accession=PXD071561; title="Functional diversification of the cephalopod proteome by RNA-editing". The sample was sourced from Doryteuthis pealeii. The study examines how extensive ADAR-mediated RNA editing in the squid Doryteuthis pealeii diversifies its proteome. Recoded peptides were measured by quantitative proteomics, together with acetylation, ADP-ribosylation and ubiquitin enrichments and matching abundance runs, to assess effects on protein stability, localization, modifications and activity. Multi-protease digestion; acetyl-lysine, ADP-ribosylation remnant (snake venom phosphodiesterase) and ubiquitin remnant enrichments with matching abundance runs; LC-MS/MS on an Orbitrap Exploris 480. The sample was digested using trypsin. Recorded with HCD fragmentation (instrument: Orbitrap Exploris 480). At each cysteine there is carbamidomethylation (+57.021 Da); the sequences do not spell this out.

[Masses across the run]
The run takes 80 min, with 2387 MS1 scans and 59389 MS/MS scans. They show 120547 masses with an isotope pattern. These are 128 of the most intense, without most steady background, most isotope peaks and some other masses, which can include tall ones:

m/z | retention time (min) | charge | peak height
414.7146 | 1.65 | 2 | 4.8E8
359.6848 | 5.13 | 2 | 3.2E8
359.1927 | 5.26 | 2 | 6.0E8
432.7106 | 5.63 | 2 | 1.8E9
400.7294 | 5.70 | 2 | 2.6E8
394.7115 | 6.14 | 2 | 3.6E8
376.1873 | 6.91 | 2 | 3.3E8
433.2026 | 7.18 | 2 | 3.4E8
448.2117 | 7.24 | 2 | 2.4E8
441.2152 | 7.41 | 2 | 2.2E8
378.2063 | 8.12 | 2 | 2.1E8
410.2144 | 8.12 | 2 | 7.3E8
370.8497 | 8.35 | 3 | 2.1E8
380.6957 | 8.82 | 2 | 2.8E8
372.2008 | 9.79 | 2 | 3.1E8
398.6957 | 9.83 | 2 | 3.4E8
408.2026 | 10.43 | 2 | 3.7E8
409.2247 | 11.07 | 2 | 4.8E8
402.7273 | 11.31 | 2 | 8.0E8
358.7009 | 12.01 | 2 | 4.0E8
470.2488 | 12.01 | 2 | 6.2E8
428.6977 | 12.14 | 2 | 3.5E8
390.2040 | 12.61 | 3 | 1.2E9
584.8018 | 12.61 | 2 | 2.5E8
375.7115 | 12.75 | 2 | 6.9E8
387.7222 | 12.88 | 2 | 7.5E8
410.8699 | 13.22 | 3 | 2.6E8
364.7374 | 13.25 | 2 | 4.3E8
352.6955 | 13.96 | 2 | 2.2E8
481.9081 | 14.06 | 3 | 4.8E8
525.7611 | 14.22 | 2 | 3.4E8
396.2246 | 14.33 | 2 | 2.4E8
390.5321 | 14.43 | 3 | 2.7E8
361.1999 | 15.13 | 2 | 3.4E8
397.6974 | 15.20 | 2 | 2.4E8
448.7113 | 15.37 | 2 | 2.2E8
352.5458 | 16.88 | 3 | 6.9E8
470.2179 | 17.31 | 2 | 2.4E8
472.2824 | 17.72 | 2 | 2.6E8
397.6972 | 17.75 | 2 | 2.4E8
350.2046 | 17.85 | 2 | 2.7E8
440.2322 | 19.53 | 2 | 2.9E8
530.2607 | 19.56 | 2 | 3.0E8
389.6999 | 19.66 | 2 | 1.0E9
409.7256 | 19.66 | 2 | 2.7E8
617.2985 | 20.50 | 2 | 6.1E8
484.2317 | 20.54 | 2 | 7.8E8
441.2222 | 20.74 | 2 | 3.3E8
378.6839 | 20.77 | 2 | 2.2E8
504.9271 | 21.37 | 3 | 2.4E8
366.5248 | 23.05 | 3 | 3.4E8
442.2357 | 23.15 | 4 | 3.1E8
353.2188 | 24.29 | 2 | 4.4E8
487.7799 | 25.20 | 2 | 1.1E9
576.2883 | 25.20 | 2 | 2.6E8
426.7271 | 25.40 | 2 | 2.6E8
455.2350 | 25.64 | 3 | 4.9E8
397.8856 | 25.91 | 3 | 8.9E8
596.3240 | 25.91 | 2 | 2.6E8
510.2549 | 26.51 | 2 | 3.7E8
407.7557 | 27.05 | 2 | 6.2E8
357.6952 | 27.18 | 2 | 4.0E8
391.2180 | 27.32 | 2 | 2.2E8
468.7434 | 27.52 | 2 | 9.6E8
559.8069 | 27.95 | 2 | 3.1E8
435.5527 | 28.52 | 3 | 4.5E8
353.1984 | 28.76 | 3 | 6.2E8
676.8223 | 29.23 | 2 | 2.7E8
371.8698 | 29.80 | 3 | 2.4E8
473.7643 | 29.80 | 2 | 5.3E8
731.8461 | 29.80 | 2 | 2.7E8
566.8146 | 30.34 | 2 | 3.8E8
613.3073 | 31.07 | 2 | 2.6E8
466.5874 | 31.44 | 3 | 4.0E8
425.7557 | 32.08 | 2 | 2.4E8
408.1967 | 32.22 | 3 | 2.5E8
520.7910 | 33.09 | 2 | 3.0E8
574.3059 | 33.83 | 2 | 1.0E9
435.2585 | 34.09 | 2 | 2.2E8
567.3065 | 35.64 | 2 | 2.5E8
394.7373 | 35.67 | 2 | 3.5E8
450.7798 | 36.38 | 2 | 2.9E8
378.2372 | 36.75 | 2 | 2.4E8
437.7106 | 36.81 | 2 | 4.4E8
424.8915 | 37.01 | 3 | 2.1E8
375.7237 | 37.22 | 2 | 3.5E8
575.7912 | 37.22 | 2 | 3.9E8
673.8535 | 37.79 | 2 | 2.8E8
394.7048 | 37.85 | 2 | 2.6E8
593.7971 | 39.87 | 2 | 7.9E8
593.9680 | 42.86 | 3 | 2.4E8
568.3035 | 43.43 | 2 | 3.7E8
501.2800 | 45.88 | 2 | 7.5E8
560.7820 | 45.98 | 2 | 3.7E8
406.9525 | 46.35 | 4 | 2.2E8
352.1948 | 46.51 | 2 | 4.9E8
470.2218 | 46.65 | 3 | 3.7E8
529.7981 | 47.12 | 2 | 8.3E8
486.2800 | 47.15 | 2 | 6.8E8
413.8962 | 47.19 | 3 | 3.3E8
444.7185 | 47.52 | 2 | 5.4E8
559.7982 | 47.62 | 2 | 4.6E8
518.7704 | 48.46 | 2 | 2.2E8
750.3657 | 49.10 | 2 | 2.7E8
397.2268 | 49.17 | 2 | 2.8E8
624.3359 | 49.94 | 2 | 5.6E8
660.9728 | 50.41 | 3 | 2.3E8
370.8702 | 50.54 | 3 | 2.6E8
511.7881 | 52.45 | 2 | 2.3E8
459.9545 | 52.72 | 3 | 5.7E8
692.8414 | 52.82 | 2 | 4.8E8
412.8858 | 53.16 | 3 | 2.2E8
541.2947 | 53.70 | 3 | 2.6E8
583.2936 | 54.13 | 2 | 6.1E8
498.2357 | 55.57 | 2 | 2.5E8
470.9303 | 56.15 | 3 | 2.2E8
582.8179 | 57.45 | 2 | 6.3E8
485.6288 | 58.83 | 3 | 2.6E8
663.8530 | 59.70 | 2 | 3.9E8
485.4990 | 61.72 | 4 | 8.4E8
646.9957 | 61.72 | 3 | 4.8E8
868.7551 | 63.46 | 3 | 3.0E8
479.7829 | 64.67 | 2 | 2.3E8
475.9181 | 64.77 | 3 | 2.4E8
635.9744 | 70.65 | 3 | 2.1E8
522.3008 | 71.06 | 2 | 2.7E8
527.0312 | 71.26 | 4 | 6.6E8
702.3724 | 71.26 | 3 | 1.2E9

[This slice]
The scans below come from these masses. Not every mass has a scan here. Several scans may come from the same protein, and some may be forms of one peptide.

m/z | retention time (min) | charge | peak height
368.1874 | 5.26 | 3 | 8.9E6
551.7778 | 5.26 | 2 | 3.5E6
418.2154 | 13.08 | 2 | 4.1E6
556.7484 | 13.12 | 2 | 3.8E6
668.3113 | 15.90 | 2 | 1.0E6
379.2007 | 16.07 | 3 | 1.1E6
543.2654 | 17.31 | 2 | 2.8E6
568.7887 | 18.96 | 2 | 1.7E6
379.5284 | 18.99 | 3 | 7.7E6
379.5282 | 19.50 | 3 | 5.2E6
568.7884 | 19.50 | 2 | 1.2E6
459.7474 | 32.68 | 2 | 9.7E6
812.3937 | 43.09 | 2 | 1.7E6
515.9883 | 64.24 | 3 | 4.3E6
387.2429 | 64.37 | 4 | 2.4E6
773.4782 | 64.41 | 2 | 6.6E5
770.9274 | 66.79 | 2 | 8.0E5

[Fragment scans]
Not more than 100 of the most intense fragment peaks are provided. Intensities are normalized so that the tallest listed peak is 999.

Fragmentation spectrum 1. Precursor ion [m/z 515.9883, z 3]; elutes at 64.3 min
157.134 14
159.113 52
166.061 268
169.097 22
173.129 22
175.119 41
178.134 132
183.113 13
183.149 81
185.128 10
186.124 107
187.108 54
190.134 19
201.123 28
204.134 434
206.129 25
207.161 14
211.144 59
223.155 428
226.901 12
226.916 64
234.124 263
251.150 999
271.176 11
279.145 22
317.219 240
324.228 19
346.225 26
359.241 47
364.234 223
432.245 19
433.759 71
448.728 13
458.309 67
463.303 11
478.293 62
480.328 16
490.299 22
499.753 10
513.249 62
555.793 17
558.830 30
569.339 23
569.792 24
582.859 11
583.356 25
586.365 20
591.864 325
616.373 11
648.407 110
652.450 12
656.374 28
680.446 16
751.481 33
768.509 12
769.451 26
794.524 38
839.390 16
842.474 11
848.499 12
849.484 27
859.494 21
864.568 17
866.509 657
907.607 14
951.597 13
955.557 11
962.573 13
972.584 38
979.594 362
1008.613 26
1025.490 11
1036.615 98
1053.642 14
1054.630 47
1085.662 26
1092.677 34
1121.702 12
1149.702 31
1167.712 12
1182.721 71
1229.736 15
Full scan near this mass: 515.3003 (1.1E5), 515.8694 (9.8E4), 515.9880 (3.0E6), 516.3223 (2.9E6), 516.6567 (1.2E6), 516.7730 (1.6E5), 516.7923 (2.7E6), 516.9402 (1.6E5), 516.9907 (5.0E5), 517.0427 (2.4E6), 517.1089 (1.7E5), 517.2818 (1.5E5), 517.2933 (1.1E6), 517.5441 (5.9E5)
Peak assignments:
157.134  int LA-CO
159.113  y3^2
173.129  int SL-CO
183.113  int SL-H2O
183.149  int LP-CO
185.128  int LA
186.124  y2-H2O
187.108  y2-NH3
201.123  int SL
204.134  y2
211.144  int LP
223.155  a2
251.150  b2
317.219  y3
324.228  int LPI
346.225  b3-H2O
364.234  b3
432.245  y4
478.293  y13^3
480.328  int PIIR
582.859  y11-H2O^2
583.356  y11-NH3^2
591.864  y11^2
648.407  y12^2
680.446  int PIIRSL
842.474  y8-NH3
859.494  y8
955.557  y9-NH3
972.584  y9
1085.662  y10
1182.721  y11
1229.736  b11
Assignment: LHLPIIRSLADIGK [firm, 99%]

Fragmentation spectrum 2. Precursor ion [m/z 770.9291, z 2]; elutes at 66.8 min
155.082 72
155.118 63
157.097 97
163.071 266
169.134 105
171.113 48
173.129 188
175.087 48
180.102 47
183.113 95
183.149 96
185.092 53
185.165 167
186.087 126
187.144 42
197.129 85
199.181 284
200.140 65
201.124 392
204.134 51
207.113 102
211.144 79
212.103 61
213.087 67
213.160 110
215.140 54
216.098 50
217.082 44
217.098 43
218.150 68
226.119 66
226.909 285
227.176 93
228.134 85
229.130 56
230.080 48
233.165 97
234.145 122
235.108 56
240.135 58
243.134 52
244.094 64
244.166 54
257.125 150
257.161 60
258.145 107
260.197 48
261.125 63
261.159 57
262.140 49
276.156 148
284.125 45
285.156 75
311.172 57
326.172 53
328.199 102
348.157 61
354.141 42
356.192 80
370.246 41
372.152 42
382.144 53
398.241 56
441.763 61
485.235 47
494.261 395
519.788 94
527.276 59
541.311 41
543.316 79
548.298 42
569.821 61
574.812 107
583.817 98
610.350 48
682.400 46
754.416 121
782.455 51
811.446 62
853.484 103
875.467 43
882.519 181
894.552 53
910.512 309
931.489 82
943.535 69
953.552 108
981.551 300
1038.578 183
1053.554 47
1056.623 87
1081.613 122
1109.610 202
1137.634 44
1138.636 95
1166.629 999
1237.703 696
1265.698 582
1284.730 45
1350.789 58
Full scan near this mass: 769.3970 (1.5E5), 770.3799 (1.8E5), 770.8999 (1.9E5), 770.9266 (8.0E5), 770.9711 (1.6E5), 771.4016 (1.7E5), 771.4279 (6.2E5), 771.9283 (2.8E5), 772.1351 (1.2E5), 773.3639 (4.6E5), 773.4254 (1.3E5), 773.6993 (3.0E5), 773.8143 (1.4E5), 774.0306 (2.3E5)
Peak assignments: no ion series assigned
Assignment: no confident match

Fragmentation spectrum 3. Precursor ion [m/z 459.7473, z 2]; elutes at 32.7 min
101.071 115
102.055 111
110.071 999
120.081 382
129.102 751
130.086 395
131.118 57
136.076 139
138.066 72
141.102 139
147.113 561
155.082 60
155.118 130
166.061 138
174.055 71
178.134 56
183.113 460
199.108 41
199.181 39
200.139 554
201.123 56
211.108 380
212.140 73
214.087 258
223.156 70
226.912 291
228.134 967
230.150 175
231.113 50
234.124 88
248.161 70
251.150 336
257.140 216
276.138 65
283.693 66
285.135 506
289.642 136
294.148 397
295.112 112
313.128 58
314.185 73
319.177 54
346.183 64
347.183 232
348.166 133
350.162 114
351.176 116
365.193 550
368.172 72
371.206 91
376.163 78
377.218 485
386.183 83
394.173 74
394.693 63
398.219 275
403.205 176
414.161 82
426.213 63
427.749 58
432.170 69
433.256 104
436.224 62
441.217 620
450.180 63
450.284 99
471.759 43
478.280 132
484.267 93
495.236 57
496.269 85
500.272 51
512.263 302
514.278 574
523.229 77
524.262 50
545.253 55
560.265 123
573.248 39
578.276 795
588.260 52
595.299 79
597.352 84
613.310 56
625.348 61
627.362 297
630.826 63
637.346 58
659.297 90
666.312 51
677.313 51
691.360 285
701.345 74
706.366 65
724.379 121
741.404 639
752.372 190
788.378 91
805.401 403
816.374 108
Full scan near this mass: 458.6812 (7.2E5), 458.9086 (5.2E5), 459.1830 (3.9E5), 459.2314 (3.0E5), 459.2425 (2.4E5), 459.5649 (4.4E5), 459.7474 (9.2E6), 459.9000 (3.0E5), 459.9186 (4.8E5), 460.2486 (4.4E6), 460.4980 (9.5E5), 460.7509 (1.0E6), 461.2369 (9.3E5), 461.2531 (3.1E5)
Peak assignments:
110.071  H immonium
120.081  F immonium
129.102  y1-H2O
130.086  y1-NH3
147.113  y1
200.139  a2
211.108  b2-NH3
228.134  b2
230.150  y2-CH4SO
276.138  y2-H2O
289.642  y4^2
294.148  y2
314.185  y5-CH4SO^2
346.183  y5^2
365.193  int NIH
371.206  y6-CH4SO^2
377.218  y3-CH4SO
394.693  y6-NH3^2
398.219  int IHF
403.205  y6^2
427.749  precursor-CH4SO^2
432.170  int HFM(+15.99)
441.217  y3
450.284  a4
478.280  b4
512.263  int NIHF
514.278  y4-CH4SO
545.253  int IHFM(+15.99)
560.265  y4-H2O
578.276  y4
597.352  a5
625.348  b5
627.362  y5-CH4SO
691.360  y5
741.404  y6-CH4SO
788.378  y6-NH3
805.401  y6
Assignment: INIHFM(+15.99)K [firm, 99%]

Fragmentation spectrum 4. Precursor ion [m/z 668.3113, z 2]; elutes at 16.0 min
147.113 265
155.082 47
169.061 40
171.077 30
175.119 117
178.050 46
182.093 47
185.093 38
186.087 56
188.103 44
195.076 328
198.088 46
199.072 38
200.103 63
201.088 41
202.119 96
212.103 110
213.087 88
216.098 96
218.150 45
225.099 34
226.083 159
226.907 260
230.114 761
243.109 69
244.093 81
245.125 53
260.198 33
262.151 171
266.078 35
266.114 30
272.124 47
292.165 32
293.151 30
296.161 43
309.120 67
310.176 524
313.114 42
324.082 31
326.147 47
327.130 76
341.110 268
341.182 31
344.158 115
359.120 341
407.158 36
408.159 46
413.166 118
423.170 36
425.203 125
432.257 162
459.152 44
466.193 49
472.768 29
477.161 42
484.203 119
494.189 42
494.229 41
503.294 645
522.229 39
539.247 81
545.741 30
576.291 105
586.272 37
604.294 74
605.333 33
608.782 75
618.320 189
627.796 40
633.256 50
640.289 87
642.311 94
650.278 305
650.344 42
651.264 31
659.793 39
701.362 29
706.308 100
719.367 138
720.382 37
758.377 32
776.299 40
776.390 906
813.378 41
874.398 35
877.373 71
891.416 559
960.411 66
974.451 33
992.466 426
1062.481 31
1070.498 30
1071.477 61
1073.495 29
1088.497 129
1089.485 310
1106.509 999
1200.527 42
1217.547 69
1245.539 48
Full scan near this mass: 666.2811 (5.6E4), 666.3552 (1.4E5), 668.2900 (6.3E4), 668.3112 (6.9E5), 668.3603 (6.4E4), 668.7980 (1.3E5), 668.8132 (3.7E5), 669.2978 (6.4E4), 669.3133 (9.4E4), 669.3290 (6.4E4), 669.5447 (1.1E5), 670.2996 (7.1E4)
Peak assignments:
175.119  y1
188.103  int NT-CO
198.088  int NT-H2O
202.119  a2
212.103  b2-H2O
213.087  b2-NH3
216.098  int NT
230.114  b2
243.109  int QN
244.093  int DAG
245.125  y2-NH3
262.151  y2
326.147  b3-H2O
327.130  b3-NH3
344.158  b3
432.257  y4
503.294  y5
608.782  y12-H2O^2
618.320  y6
659.793  precursor-NH3^2
701.362  y7-H2O
719.367  y7
758.377  y8-H2O
776.390  y8
874.398  y9-NH3
891.416  y9
974.451  y10-H2O
992.466  y10
1088.497  y11-H2O
1089.485  y11-NH3
1106.509  y11
1217.547  y12-NH3
Assignment: TQNTDGTDAGISR [firm, 99%]

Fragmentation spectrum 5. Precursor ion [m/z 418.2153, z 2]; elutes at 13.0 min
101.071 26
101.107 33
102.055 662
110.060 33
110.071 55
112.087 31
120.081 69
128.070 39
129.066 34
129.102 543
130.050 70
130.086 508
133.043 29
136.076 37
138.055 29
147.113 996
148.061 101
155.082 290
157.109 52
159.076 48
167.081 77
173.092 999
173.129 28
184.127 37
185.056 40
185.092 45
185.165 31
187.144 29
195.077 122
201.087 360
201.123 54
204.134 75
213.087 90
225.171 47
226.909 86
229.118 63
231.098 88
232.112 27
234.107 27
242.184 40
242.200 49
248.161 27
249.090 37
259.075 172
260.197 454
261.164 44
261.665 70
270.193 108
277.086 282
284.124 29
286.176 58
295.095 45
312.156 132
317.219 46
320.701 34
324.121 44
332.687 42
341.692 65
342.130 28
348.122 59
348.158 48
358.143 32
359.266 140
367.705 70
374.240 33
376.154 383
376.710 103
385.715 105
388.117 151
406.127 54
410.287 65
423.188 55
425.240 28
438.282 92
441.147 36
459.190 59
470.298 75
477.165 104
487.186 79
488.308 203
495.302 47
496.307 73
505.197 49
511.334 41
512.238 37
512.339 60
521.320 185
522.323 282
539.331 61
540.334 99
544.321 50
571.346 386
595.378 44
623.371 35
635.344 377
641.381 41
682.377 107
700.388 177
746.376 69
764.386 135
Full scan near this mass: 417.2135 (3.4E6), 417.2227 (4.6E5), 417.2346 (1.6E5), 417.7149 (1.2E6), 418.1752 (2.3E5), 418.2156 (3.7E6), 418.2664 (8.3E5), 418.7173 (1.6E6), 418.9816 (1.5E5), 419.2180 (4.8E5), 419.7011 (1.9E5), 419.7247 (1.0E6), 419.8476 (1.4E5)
Peak assignments: no ion series assigned
Assignment: no confident match

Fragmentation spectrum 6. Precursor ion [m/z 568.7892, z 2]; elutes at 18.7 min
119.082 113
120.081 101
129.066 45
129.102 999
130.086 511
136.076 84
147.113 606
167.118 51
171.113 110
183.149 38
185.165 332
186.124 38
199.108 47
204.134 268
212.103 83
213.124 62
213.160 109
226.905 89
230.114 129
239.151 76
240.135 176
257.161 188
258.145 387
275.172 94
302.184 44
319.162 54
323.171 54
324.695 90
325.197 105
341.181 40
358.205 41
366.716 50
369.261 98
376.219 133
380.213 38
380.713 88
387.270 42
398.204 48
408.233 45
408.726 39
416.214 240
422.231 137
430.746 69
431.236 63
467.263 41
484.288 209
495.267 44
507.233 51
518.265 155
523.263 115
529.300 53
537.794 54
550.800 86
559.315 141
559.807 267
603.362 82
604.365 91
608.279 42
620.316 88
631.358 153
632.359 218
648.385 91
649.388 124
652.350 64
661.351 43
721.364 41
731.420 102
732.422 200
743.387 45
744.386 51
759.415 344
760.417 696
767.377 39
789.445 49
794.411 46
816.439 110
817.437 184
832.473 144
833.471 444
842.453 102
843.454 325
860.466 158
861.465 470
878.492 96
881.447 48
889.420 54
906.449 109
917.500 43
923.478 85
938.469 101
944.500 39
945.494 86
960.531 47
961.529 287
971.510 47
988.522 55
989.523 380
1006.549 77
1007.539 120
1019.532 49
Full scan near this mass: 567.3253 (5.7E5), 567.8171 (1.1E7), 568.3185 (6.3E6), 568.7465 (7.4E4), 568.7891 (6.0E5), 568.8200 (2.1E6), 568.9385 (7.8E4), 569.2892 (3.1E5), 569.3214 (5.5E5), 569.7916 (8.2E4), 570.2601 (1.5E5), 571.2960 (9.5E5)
Peak assignments:
129.102  y1-H2O
130.086  y1-NH3
147.113  y1
171.113  a2
186.124  y2-H2O
199.108  b2
204.134  y2
319.162  y3
398.204  y4-H2O
416.214  y4
518.265  y11^2
529.300  y5
608.279  b7
721.364  b8
794.411  y8
881.447  y9
938.469  y10
Assignment: TPGSGAHLPN(+0.98)GK [firm, 99%]

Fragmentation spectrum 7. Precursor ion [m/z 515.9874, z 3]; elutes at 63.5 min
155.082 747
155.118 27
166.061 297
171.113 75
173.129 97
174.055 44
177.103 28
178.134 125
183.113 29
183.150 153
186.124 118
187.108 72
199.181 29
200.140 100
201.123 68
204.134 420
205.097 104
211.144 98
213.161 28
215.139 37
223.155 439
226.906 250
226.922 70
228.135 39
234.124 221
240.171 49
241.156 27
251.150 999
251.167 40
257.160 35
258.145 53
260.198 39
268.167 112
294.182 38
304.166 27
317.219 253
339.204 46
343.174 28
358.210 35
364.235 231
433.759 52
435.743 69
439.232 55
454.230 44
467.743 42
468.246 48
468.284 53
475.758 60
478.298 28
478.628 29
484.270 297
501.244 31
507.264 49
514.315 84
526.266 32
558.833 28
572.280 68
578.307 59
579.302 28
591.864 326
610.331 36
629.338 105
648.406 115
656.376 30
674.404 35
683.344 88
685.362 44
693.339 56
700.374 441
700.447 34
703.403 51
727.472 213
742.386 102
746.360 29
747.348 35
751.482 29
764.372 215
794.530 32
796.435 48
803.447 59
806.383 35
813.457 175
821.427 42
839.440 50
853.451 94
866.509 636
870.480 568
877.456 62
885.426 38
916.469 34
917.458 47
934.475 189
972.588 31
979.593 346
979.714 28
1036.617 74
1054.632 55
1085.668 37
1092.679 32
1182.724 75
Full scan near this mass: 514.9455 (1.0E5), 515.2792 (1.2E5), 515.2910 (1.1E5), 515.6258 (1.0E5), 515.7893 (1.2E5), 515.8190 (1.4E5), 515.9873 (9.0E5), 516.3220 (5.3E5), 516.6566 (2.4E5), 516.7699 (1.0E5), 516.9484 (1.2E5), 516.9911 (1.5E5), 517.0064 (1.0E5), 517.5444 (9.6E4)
Same precursor as scan 1. The peaks in common include scan 1's b3, y2, y3, y9, y10, y11, y11^2 and y12^2.
Peak assignments:
186.124  y2-H2O
187.108  y2-NH3
204.134  y2
223.155  a2
251.150  b2
317.219  y3
364.235  b3
591.864  y11^2
648.406  y12^2
703.403  y7
972.588  y9
1085.668  y10
1182.724  y11
Assignment: LHLPIIRSLADIGK [firm, 99%]

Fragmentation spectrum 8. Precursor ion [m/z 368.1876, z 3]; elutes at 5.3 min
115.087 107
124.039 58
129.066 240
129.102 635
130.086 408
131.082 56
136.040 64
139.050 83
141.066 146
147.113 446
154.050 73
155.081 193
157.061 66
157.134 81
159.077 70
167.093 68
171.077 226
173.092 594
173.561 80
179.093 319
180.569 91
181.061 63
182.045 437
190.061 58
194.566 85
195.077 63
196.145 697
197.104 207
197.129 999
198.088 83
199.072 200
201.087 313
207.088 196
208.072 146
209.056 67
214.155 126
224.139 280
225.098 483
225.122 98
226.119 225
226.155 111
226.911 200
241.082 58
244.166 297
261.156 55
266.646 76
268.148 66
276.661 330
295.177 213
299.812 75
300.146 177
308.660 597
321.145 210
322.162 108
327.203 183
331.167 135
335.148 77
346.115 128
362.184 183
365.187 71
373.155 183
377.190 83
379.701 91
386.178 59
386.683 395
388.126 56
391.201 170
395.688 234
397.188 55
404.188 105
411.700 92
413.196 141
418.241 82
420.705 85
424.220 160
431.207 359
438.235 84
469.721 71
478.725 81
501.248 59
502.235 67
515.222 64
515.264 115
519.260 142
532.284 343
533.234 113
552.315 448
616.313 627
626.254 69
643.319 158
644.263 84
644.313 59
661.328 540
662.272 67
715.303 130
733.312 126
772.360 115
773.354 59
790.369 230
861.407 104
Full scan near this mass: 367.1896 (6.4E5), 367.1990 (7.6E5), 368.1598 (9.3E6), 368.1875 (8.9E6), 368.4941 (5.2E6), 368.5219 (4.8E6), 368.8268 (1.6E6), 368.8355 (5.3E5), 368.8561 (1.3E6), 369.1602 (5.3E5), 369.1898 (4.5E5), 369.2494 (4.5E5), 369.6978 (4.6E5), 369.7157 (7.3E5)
Peak assignments:
129.102  y1-H2O
130.086  y1-NH3
147.113  y1
214.155  a2
224.139  b2-H2O
225.122  b2-NH3
266.646  y4^2
295.177  b3-H2O
322.162  y5-H2O^2
331.167  y5^2
362.184  precursor-H2O^3
386.178  int NRD
386.683  y6-H2O^2
395.688  y6^2
418.241  y3
424.220  b4-H2O
431.207  y7^2
469.721  b8-H2O^2
478.725  b8^2
515.222  int ENRD
532.284  y4
643.319  y5-H2O
661.328  y5
772.360  y6-H2O
790.369  y6
861.407  y7
Assignment: QLAEENRDK [firm, 99%]

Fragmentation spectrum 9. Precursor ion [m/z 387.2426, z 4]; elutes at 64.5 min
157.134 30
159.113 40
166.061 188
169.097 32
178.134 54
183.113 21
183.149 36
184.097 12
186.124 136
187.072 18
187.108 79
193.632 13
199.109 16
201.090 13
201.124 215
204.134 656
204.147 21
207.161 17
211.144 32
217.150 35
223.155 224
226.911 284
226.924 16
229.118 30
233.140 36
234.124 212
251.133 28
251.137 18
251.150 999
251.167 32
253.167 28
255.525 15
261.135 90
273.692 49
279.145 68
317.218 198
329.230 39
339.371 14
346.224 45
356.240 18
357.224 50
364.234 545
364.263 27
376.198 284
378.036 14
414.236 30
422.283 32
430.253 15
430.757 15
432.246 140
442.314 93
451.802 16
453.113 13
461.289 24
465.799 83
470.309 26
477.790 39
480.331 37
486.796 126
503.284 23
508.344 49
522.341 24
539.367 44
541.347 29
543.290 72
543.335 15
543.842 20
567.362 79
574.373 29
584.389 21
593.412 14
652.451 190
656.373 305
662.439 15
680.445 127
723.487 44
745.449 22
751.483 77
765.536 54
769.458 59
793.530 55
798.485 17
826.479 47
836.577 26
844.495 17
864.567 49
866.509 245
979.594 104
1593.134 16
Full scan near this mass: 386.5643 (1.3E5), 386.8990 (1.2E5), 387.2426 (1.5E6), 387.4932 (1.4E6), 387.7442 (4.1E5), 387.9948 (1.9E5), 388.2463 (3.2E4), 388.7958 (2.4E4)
Same neutral mass as scan 7, at another charge. Shared peaks include that scan's b2, b3, y2 and y3.
Peak assignments:
159.113  y3^2
183.113  int SL-H2O
183.149  int LP-CO
186.124  y2-H2O
187.072  int AD
187.108  y2-NH3
201.124  int SL
204.134  y2
211.144  int LP
223.155  a2
229.118  int DI
233.140  b2-H2O
251.150  b2
317.218  y3
346.224  b3-H2O
357.224  int IRS
364.234  b3
414.236  y4-H2O
422.283  b7^2
430.253  y8^2
430.757  y8^2 isotope
432.246  y4
461.289  b4
465.799  b8^2
470.309  int IIRS
477.790  y9-H2O^2
480.331  int PIIR
486.796  y9^2
503.284  y5
522.341  b9^2
543.335  y10^2
567.362  int PIIRS
574.373  b5
680.445  int PIIRSL
Assignment: LHLPIIRSLADIGK [firm, 99%]

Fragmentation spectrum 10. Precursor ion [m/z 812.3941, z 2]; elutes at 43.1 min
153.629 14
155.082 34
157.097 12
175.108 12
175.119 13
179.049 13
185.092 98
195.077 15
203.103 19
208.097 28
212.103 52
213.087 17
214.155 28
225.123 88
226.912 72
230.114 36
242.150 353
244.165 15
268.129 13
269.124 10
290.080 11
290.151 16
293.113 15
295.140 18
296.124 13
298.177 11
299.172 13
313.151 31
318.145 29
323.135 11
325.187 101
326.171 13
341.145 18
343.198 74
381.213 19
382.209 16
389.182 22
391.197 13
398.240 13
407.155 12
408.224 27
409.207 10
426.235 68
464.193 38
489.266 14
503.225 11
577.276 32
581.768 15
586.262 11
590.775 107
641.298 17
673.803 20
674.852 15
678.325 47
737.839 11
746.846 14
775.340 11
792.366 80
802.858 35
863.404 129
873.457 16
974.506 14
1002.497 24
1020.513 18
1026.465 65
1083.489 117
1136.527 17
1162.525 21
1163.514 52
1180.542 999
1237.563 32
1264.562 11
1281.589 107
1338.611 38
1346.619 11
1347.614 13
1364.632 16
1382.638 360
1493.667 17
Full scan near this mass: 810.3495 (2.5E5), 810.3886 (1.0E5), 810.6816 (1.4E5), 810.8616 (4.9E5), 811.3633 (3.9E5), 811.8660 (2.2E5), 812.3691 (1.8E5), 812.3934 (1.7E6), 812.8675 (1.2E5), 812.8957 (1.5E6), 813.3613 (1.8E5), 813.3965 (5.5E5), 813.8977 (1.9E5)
Peak assignments: no ion series assigned
Assignment: unknown

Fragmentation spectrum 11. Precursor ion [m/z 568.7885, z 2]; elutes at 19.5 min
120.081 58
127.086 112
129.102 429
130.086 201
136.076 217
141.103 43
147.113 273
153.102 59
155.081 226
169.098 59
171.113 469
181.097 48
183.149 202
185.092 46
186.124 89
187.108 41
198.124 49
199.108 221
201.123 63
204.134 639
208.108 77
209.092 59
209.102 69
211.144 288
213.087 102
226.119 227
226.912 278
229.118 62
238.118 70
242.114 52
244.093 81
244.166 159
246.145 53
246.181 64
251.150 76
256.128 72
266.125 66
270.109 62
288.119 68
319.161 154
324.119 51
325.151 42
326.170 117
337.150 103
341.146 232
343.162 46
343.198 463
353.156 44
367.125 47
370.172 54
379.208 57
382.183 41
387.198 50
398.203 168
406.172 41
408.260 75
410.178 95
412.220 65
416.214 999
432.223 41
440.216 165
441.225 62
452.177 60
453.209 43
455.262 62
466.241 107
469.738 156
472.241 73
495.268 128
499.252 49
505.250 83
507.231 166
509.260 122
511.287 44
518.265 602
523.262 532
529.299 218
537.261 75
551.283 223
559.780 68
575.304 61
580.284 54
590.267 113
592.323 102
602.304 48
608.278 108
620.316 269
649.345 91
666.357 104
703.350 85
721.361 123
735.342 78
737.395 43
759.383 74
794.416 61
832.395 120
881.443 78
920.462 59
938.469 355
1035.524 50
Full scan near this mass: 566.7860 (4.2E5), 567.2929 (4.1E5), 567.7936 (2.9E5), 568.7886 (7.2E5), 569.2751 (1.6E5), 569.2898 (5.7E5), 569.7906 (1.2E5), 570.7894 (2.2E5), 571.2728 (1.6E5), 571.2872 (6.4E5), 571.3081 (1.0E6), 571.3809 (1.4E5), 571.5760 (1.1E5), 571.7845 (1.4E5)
The same precursor as scan 6. Shared peaks include that scan's y2, y3, y4, y5, y8, y9, y10 and y11^2.
Peak assignments:
127.086  int PG-CO
129.102  y1-H2O
130.086  y1-NH3
147.113  y1
155.081  int PG
171.113  a2
181.097  b2-H2O
183.149  int LP-CO
185.092  int PN(+0.98)-CO
186.124  y2-H2O
187.108  y2-NH3
199.108  b2
204.134  y2
209.102  int AH
211.144  int LP
213.087  int PN(+0.98)
238.118  b3-H2O
242.114  int PGS
251.150  int HL
256.128  b3
266.125  int GAH
270.109  int PN(+0.98)G
319.161  y3
325.151  b4-H2O
326.170  int LPN(+0.98)
343.162  b4
353.156  int SGAH
370.172  int PGSGA
379.208  int GAHL
398.203  y4-H2O
416.214  y4
432.223  y9-H2O^2
441.225  y9^2
453.209  b6-H2O
469.738  y10^2
507.231  int PGSGAH
509.260  y11-H2O^2
518.265  y11^2
529.299  y5
559.780  precursor-H2O^2
580.284  a7
590.267  b7-H2O
608.278  b7
666.357  y6
703.350  b8-H2O
721.361  b8
737.395  y7
794.416  y8
881.443  y9
920.462  y10-H2O
938.469  y10
1035.524  y11
Assignment: TPGSGAHLPN(+0.98)GK [firm, 99%]

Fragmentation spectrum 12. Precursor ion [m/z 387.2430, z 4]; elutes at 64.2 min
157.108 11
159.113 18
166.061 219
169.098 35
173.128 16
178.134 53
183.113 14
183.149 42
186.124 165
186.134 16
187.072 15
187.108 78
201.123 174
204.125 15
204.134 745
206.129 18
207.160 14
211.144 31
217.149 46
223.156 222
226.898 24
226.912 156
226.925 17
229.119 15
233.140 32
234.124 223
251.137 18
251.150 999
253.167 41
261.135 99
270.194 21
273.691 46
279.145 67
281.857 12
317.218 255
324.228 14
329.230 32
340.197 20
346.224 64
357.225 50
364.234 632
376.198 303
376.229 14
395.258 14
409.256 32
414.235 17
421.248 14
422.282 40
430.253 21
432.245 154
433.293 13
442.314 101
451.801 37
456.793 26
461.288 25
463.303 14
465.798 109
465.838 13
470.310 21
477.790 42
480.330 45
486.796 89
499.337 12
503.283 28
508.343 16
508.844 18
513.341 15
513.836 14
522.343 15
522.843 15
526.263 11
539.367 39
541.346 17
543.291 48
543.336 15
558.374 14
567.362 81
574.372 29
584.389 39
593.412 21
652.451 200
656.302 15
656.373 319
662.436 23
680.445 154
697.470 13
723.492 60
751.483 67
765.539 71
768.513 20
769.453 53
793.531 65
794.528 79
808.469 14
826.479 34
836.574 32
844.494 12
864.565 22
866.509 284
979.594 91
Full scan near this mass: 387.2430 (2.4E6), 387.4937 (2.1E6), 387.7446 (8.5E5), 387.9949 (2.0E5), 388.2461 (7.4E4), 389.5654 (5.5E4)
Same neutral mass as scan 1, at another charge and at about the same time. The peaks in common include scan 1's b2, b3, y2, y3, y3^2 and y4.
Peak assignments:
159.113  y3^2
173.128  int SL-CO
183.113  int SL-H2O
183.149  int LP-CO
186.124  y2-H2O
187.072  int AD
187.108  y2-NH3
201.123  int SL
204.134  y2
211.144  int LP
223.156  a2
229.119  int DI
233.140  b2-H2O
251.150  b2
270.194  int IR
281.857  b7^3
317.218  y3
324.228  int LPI
346.224  b3-H2O
357.225  int IRS
364.234  b3
414.235  y4-H2O
421.248  y8-H2O^2
422.282  b7^2
430.253  y8^2
432.245  y4
433.293  a4
456.793  b8-H2O^2
461.288  b4
465.798  b8^2
470.310  int IIRS
477.790  y9-H2O^2
480.330  int PIIR
486.796  y9^2
503.283  y5
522.343  b9^2
522.843  b9^2 isotope
543.336  y10^2
567.362  int PIIRS
574.372  b5
680.445  int PIIRSL
Assignment: LHLPIIRSLADIGK [firm, 99%]

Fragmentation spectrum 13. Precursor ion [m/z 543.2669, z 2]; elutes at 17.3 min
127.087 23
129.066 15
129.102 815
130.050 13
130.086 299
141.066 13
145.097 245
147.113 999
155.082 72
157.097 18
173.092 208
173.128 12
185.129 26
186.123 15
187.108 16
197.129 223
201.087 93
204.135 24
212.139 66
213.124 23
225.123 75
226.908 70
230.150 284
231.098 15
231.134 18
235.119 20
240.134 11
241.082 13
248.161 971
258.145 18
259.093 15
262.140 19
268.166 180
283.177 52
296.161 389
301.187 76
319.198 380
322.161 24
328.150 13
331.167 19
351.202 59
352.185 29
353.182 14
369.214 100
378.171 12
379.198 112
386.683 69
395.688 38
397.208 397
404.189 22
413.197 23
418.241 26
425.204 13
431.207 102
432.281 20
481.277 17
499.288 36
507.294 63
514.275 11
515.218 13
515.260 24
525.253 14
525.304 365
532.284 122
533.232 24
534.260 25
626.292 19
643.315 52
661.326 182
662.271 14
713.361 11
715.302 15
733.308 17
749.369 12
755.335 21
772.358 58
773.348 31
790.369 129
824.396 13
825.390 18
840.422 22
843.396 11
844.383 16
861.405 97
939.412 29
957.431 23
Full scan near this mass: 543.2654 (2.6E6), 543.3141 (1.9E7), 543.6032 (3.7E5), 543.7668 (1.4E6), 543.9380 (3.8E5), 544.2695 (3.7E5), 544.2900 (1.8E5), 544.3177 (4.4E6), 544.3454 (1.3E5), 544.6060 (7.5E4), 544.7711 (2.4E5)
Against scan 8, this peptide measures about 17.02 Da lighter. The peaks in common include that scan's y3, y4, y5, y5^2, y6, y6^2, y7 and y7^2.
Peak assignments:
129.102  y1-H2O
130.086  y1-NH3
147.113  y1
197.129  a2
225.123  b2
262.140  y2
268.166  a3
296.161  b3
322.161  y5-H2O^2
331.167  y5^2
386.683  y6-H2O^2
395.688  y6^2
397.208  a4
404.189  b7-NH3^2
418.241  y3
425.204  b4
431.207  y7^2
514.275  y4-H2O
515.218  int ENRD
515.260  y4-NH3
532.284  y4
534.260  precursor-H2O^2
643.315  y5-H2O
661.326  y5
772.358  y6-H2O
773.348  y6-NH3
790.369  y6
824.396  b7
843.396  y7-H2O
844.383  y7-NH3
861.405  y7
939.412  b8
Assignment: (-17.03)-QLAEENRDK [firm, 99%]

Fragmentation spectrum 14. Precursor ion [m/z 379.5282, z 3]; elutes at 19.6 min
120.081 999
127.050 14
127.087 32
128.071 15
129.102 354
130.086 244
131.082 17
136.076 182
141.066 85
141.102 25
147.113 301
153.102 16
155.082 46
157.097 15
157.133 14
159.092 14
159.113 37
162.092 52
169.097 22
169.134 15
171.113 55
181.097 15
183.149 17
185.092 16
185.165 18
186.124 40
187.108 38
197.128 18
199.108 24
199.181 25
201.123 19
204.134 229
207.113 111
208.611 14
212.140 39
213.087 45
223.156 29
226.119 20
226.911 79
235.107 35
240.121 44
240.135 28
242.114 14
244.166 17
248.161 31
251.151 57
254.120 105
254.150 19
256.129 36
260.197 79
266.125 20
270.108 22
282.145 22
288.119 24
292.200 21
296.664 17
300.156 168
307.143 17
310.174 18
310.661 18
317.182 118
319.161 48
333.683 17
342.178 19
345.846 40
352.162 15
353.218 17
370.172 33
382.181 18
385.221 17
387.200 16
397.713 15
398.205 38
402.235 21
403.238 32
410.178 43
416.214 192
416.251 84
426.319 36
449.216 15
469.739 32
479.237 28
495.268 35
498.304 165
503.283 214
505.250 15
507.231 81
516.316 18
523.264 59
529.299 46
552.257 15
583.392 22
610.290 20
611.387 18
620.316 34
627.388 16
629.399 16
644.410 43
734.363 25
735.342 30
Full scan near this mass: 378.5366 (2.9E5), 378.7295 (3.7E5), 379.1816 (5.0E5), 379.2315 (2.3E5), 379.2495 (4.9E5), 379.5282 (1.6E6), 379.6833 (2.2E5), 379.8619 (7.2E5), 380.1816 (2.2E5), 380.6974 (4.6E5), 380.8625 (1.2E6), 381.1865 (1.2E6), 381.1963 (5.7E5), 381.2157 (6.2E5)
The same neutral mass as scan 11, in a different charge state and at about the same time. The peaks in common include that scan's b2, b3, y1, y2, y3, y4, y5 and y10^2.
Peak assignments:
129.102  y1-H2O
130.086  y1-NH3
147.113  y1
171.113  a2
181.097  b2-H2O
186.124  y2-H2O
187.108  y2-NH3
199.108  b2
204.134  y2
208.611  y4^2
242.114  int PGS
256.129  b3
266.125  int GAH
270.108  int PN(+0.98)G
319.161  y3
333.683  y6^2
345.846  y11^3
370.172  int PGSGA
397.713  y8^2
398.205  y4-H2O
416.214  y4
469.739  y10^2
507.231  int PGSGAH
529.299  y5
Assignment: TPGSGAHLPN(+0.98)GK [firm, 99%]

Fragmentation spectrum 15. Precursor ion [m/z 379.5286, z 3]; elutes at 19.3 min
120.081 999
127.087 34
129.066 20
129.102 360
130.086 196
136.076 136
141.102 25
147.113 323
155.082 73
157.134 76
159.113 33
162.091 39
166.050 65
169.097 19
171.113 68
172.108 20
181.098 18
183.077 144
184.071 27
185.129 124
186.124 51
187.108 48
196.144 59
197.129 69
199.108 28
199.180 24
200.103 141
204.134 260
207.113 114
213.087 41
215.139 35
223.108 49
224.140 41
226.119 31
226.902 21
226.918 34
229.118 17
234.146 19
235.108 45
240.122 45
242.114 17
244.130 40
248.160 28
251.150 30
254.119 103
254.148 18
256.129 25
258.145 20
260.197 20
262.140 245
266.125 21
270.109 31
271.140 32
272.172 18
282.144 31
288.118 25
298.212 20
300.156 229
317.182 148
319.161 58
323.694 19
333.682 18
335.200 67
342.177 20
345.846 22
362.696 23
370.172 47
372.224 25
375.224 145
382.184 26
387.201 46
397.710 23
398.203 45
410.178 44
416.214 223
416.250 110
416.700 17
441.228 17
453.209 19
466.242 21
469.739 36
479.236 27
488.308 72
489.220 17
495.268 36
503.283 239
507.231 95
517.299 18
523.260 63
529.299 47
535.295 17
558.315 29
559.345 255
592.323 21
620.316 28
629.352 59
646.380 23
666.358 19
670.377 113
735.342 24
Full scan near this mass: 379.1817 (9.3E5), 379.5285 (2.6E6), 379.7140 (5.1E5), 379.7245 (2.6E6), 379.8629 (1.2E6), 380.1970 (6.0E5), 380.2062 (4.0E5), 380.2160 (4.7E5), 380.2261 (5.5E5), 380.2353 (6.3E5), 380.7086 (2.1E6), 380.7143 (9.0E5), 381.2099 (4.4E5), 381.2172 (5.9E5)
Same neutral mass as scan 6, in a different charge state. Recurring here: scan 6's b2, y1, y2, y3, y4 and y5.
Peak assignments:
129.102  y1-H2O
130.086  y1-NH3
147.113  y1
171.113  a2
181.098  b2-H2O
186.124  y2-H2O
187.108  y2-NH3
199.108  b2
204.134  y2
256.129  b3
319.161  y3
333.682  y6^2
345.846  y11^3
397.710  y8^2
398.203  y4-H2O
416.214  y4
441.228  y9^2
453.209  b6-H2O
469.739  y10^2
529.299  y5
666.358  y6
Assignment: TPGSGAHLPN(+0.98)GK [firm, 99%]

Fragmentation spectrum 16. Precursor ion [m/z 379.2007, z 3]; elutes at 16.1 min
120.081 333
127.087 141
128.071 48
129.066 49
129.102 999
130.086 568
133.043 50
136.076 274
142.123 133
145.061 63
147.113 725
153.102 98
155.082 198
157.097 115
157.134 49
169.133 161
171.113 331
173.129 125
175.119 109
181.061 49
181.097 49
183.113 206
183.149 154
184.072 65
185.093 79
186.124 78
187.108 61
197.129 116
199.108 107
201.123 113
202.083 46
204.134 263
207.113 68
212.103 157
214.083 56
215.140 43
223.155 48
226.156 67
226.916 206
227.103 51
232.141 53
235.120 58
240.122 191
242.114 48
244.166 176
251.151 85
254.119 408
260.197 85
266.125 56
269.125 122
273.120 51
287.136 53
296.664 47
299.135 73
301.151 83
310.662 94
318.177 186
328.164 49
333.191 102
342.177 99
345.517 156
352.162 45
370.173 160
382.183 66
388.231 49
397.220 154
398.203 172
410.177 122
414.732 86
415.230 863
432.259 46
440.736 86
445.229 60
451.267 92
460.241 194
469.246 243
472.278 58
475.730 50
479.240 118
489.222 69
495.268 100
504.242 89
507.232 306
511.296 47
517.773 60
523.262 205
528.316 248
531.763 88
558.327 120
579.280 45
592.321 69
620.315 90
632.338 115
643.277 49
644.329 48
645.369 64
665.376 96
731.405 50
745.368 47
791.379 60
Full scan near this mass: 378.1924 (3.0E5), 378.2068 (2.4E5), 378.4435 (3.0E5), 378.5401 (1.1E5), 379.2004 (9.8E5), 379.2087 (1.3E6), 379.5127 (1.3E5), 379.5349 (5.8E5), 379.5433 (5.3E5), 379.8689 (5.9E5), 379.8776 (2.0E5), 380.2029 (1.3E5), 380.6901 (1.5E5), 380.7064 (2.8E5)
Against scan 11, this peptide measures about 0.98 Da lighter. Shared peaks include that scan's b2, y1 and y2. Shifted by that mass, divided by the ion's charge: that scan's y3 to 318.177, y4 to 415.230, y5 to 528.316, y6 to 665.376, y9^2 to 440.736.
Peak assignments:
129.102  y1-H2O
130.086  y1-NH3
147.113  y1
171.113  a2
181.097  b2-H2O
184.072  int GSG-H2O
186.124  y2-H2O
187.108  y2-NH3
199.108  b2
202.083  int GSG
204.134  y2
242.114  int PGS
266.125  int GAH
269.125  int PNG
273.120  int GSGA
299.135  int PGSG
301.151  y3-NH3
318.177  y3
333.191  y6^2
345.517  y11^3
370.173  int PGSGA
397.220  y8^2
398.203  y4-NH3
415.230  y4
440.736  y9^2
460.241  y10-H2O^2
469.246  y10^2
507.232  int PGSGAH
517.773  y11^2
528.316  y5
665.376  y6
Assignment: TPGSGAHLPNGK [firm, 99%]

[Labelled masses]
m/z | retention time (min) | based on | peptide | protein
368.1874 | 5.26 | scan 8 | QLAEENRDK | Anion exchange protein (Q8I8G6)
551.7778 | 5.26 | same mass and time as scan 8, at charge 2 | QLAEENRDK | Anion exchange protein (Q8I8G6)
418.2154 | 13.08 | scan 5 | unknown | -
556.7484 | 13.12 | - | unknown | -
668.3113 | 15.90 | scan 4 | TQNTDGTDAGISR | Anion exchange protein (Q8I8G6)
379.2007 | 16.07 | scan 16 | TPGSGAHLPNGK | Anion exchange protein (Q8I8G6)
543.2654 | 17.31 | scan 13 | (-17.03)-QLAEENRDK | Anion exchange protein (Q8I8G6)
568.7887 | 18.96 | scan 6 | TPGSGAHLPN(+0.98)GK | Anion exchange protein (Q8I8G6)
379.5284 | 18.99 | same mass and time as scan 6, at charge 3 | TPGSGAHLPN(+0.98)GK | Anion exchange protein (Q8I8G6)
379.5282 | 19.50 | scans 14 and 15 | TPGSGAHLPN(+0.98)GK | Anion exchange protein (Q8I8G6)
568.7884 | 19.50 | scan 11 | TPGSGAHLPN(+0.98)GK | Anion exchange protein (Q8I8G6)
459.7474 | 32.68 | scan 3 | INIHFM(+15.99)K | Anion exchange protein (Q8I8G6)
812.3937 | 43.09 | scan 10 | unknown | -
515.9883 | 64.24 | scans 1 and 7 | LHLPIIRSLADIGK | Anion exchange protein (Q8I8G6)
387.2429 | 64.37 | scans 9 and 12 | LHLPIIRSLADIGK | Anion exchange protein (Q8I8G6)
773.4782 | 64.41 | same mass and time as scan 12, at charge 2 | LHLPIIRSLADIGK | Anion exchange protein (Q8I8G6)
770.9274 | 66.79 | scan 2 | unknown | -

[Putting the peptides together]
- Scans 1, 3, 4, 6, 7, 8, 9, 11, 12, 13, 14, 15 and 16: 5 peptides of Anion exchange protein (Q8I8G6, Doryteuthis pealeii). These scans cover residues 72-84, 198-206, 233-246, 310-316 and 445-456 of its 1198 residues.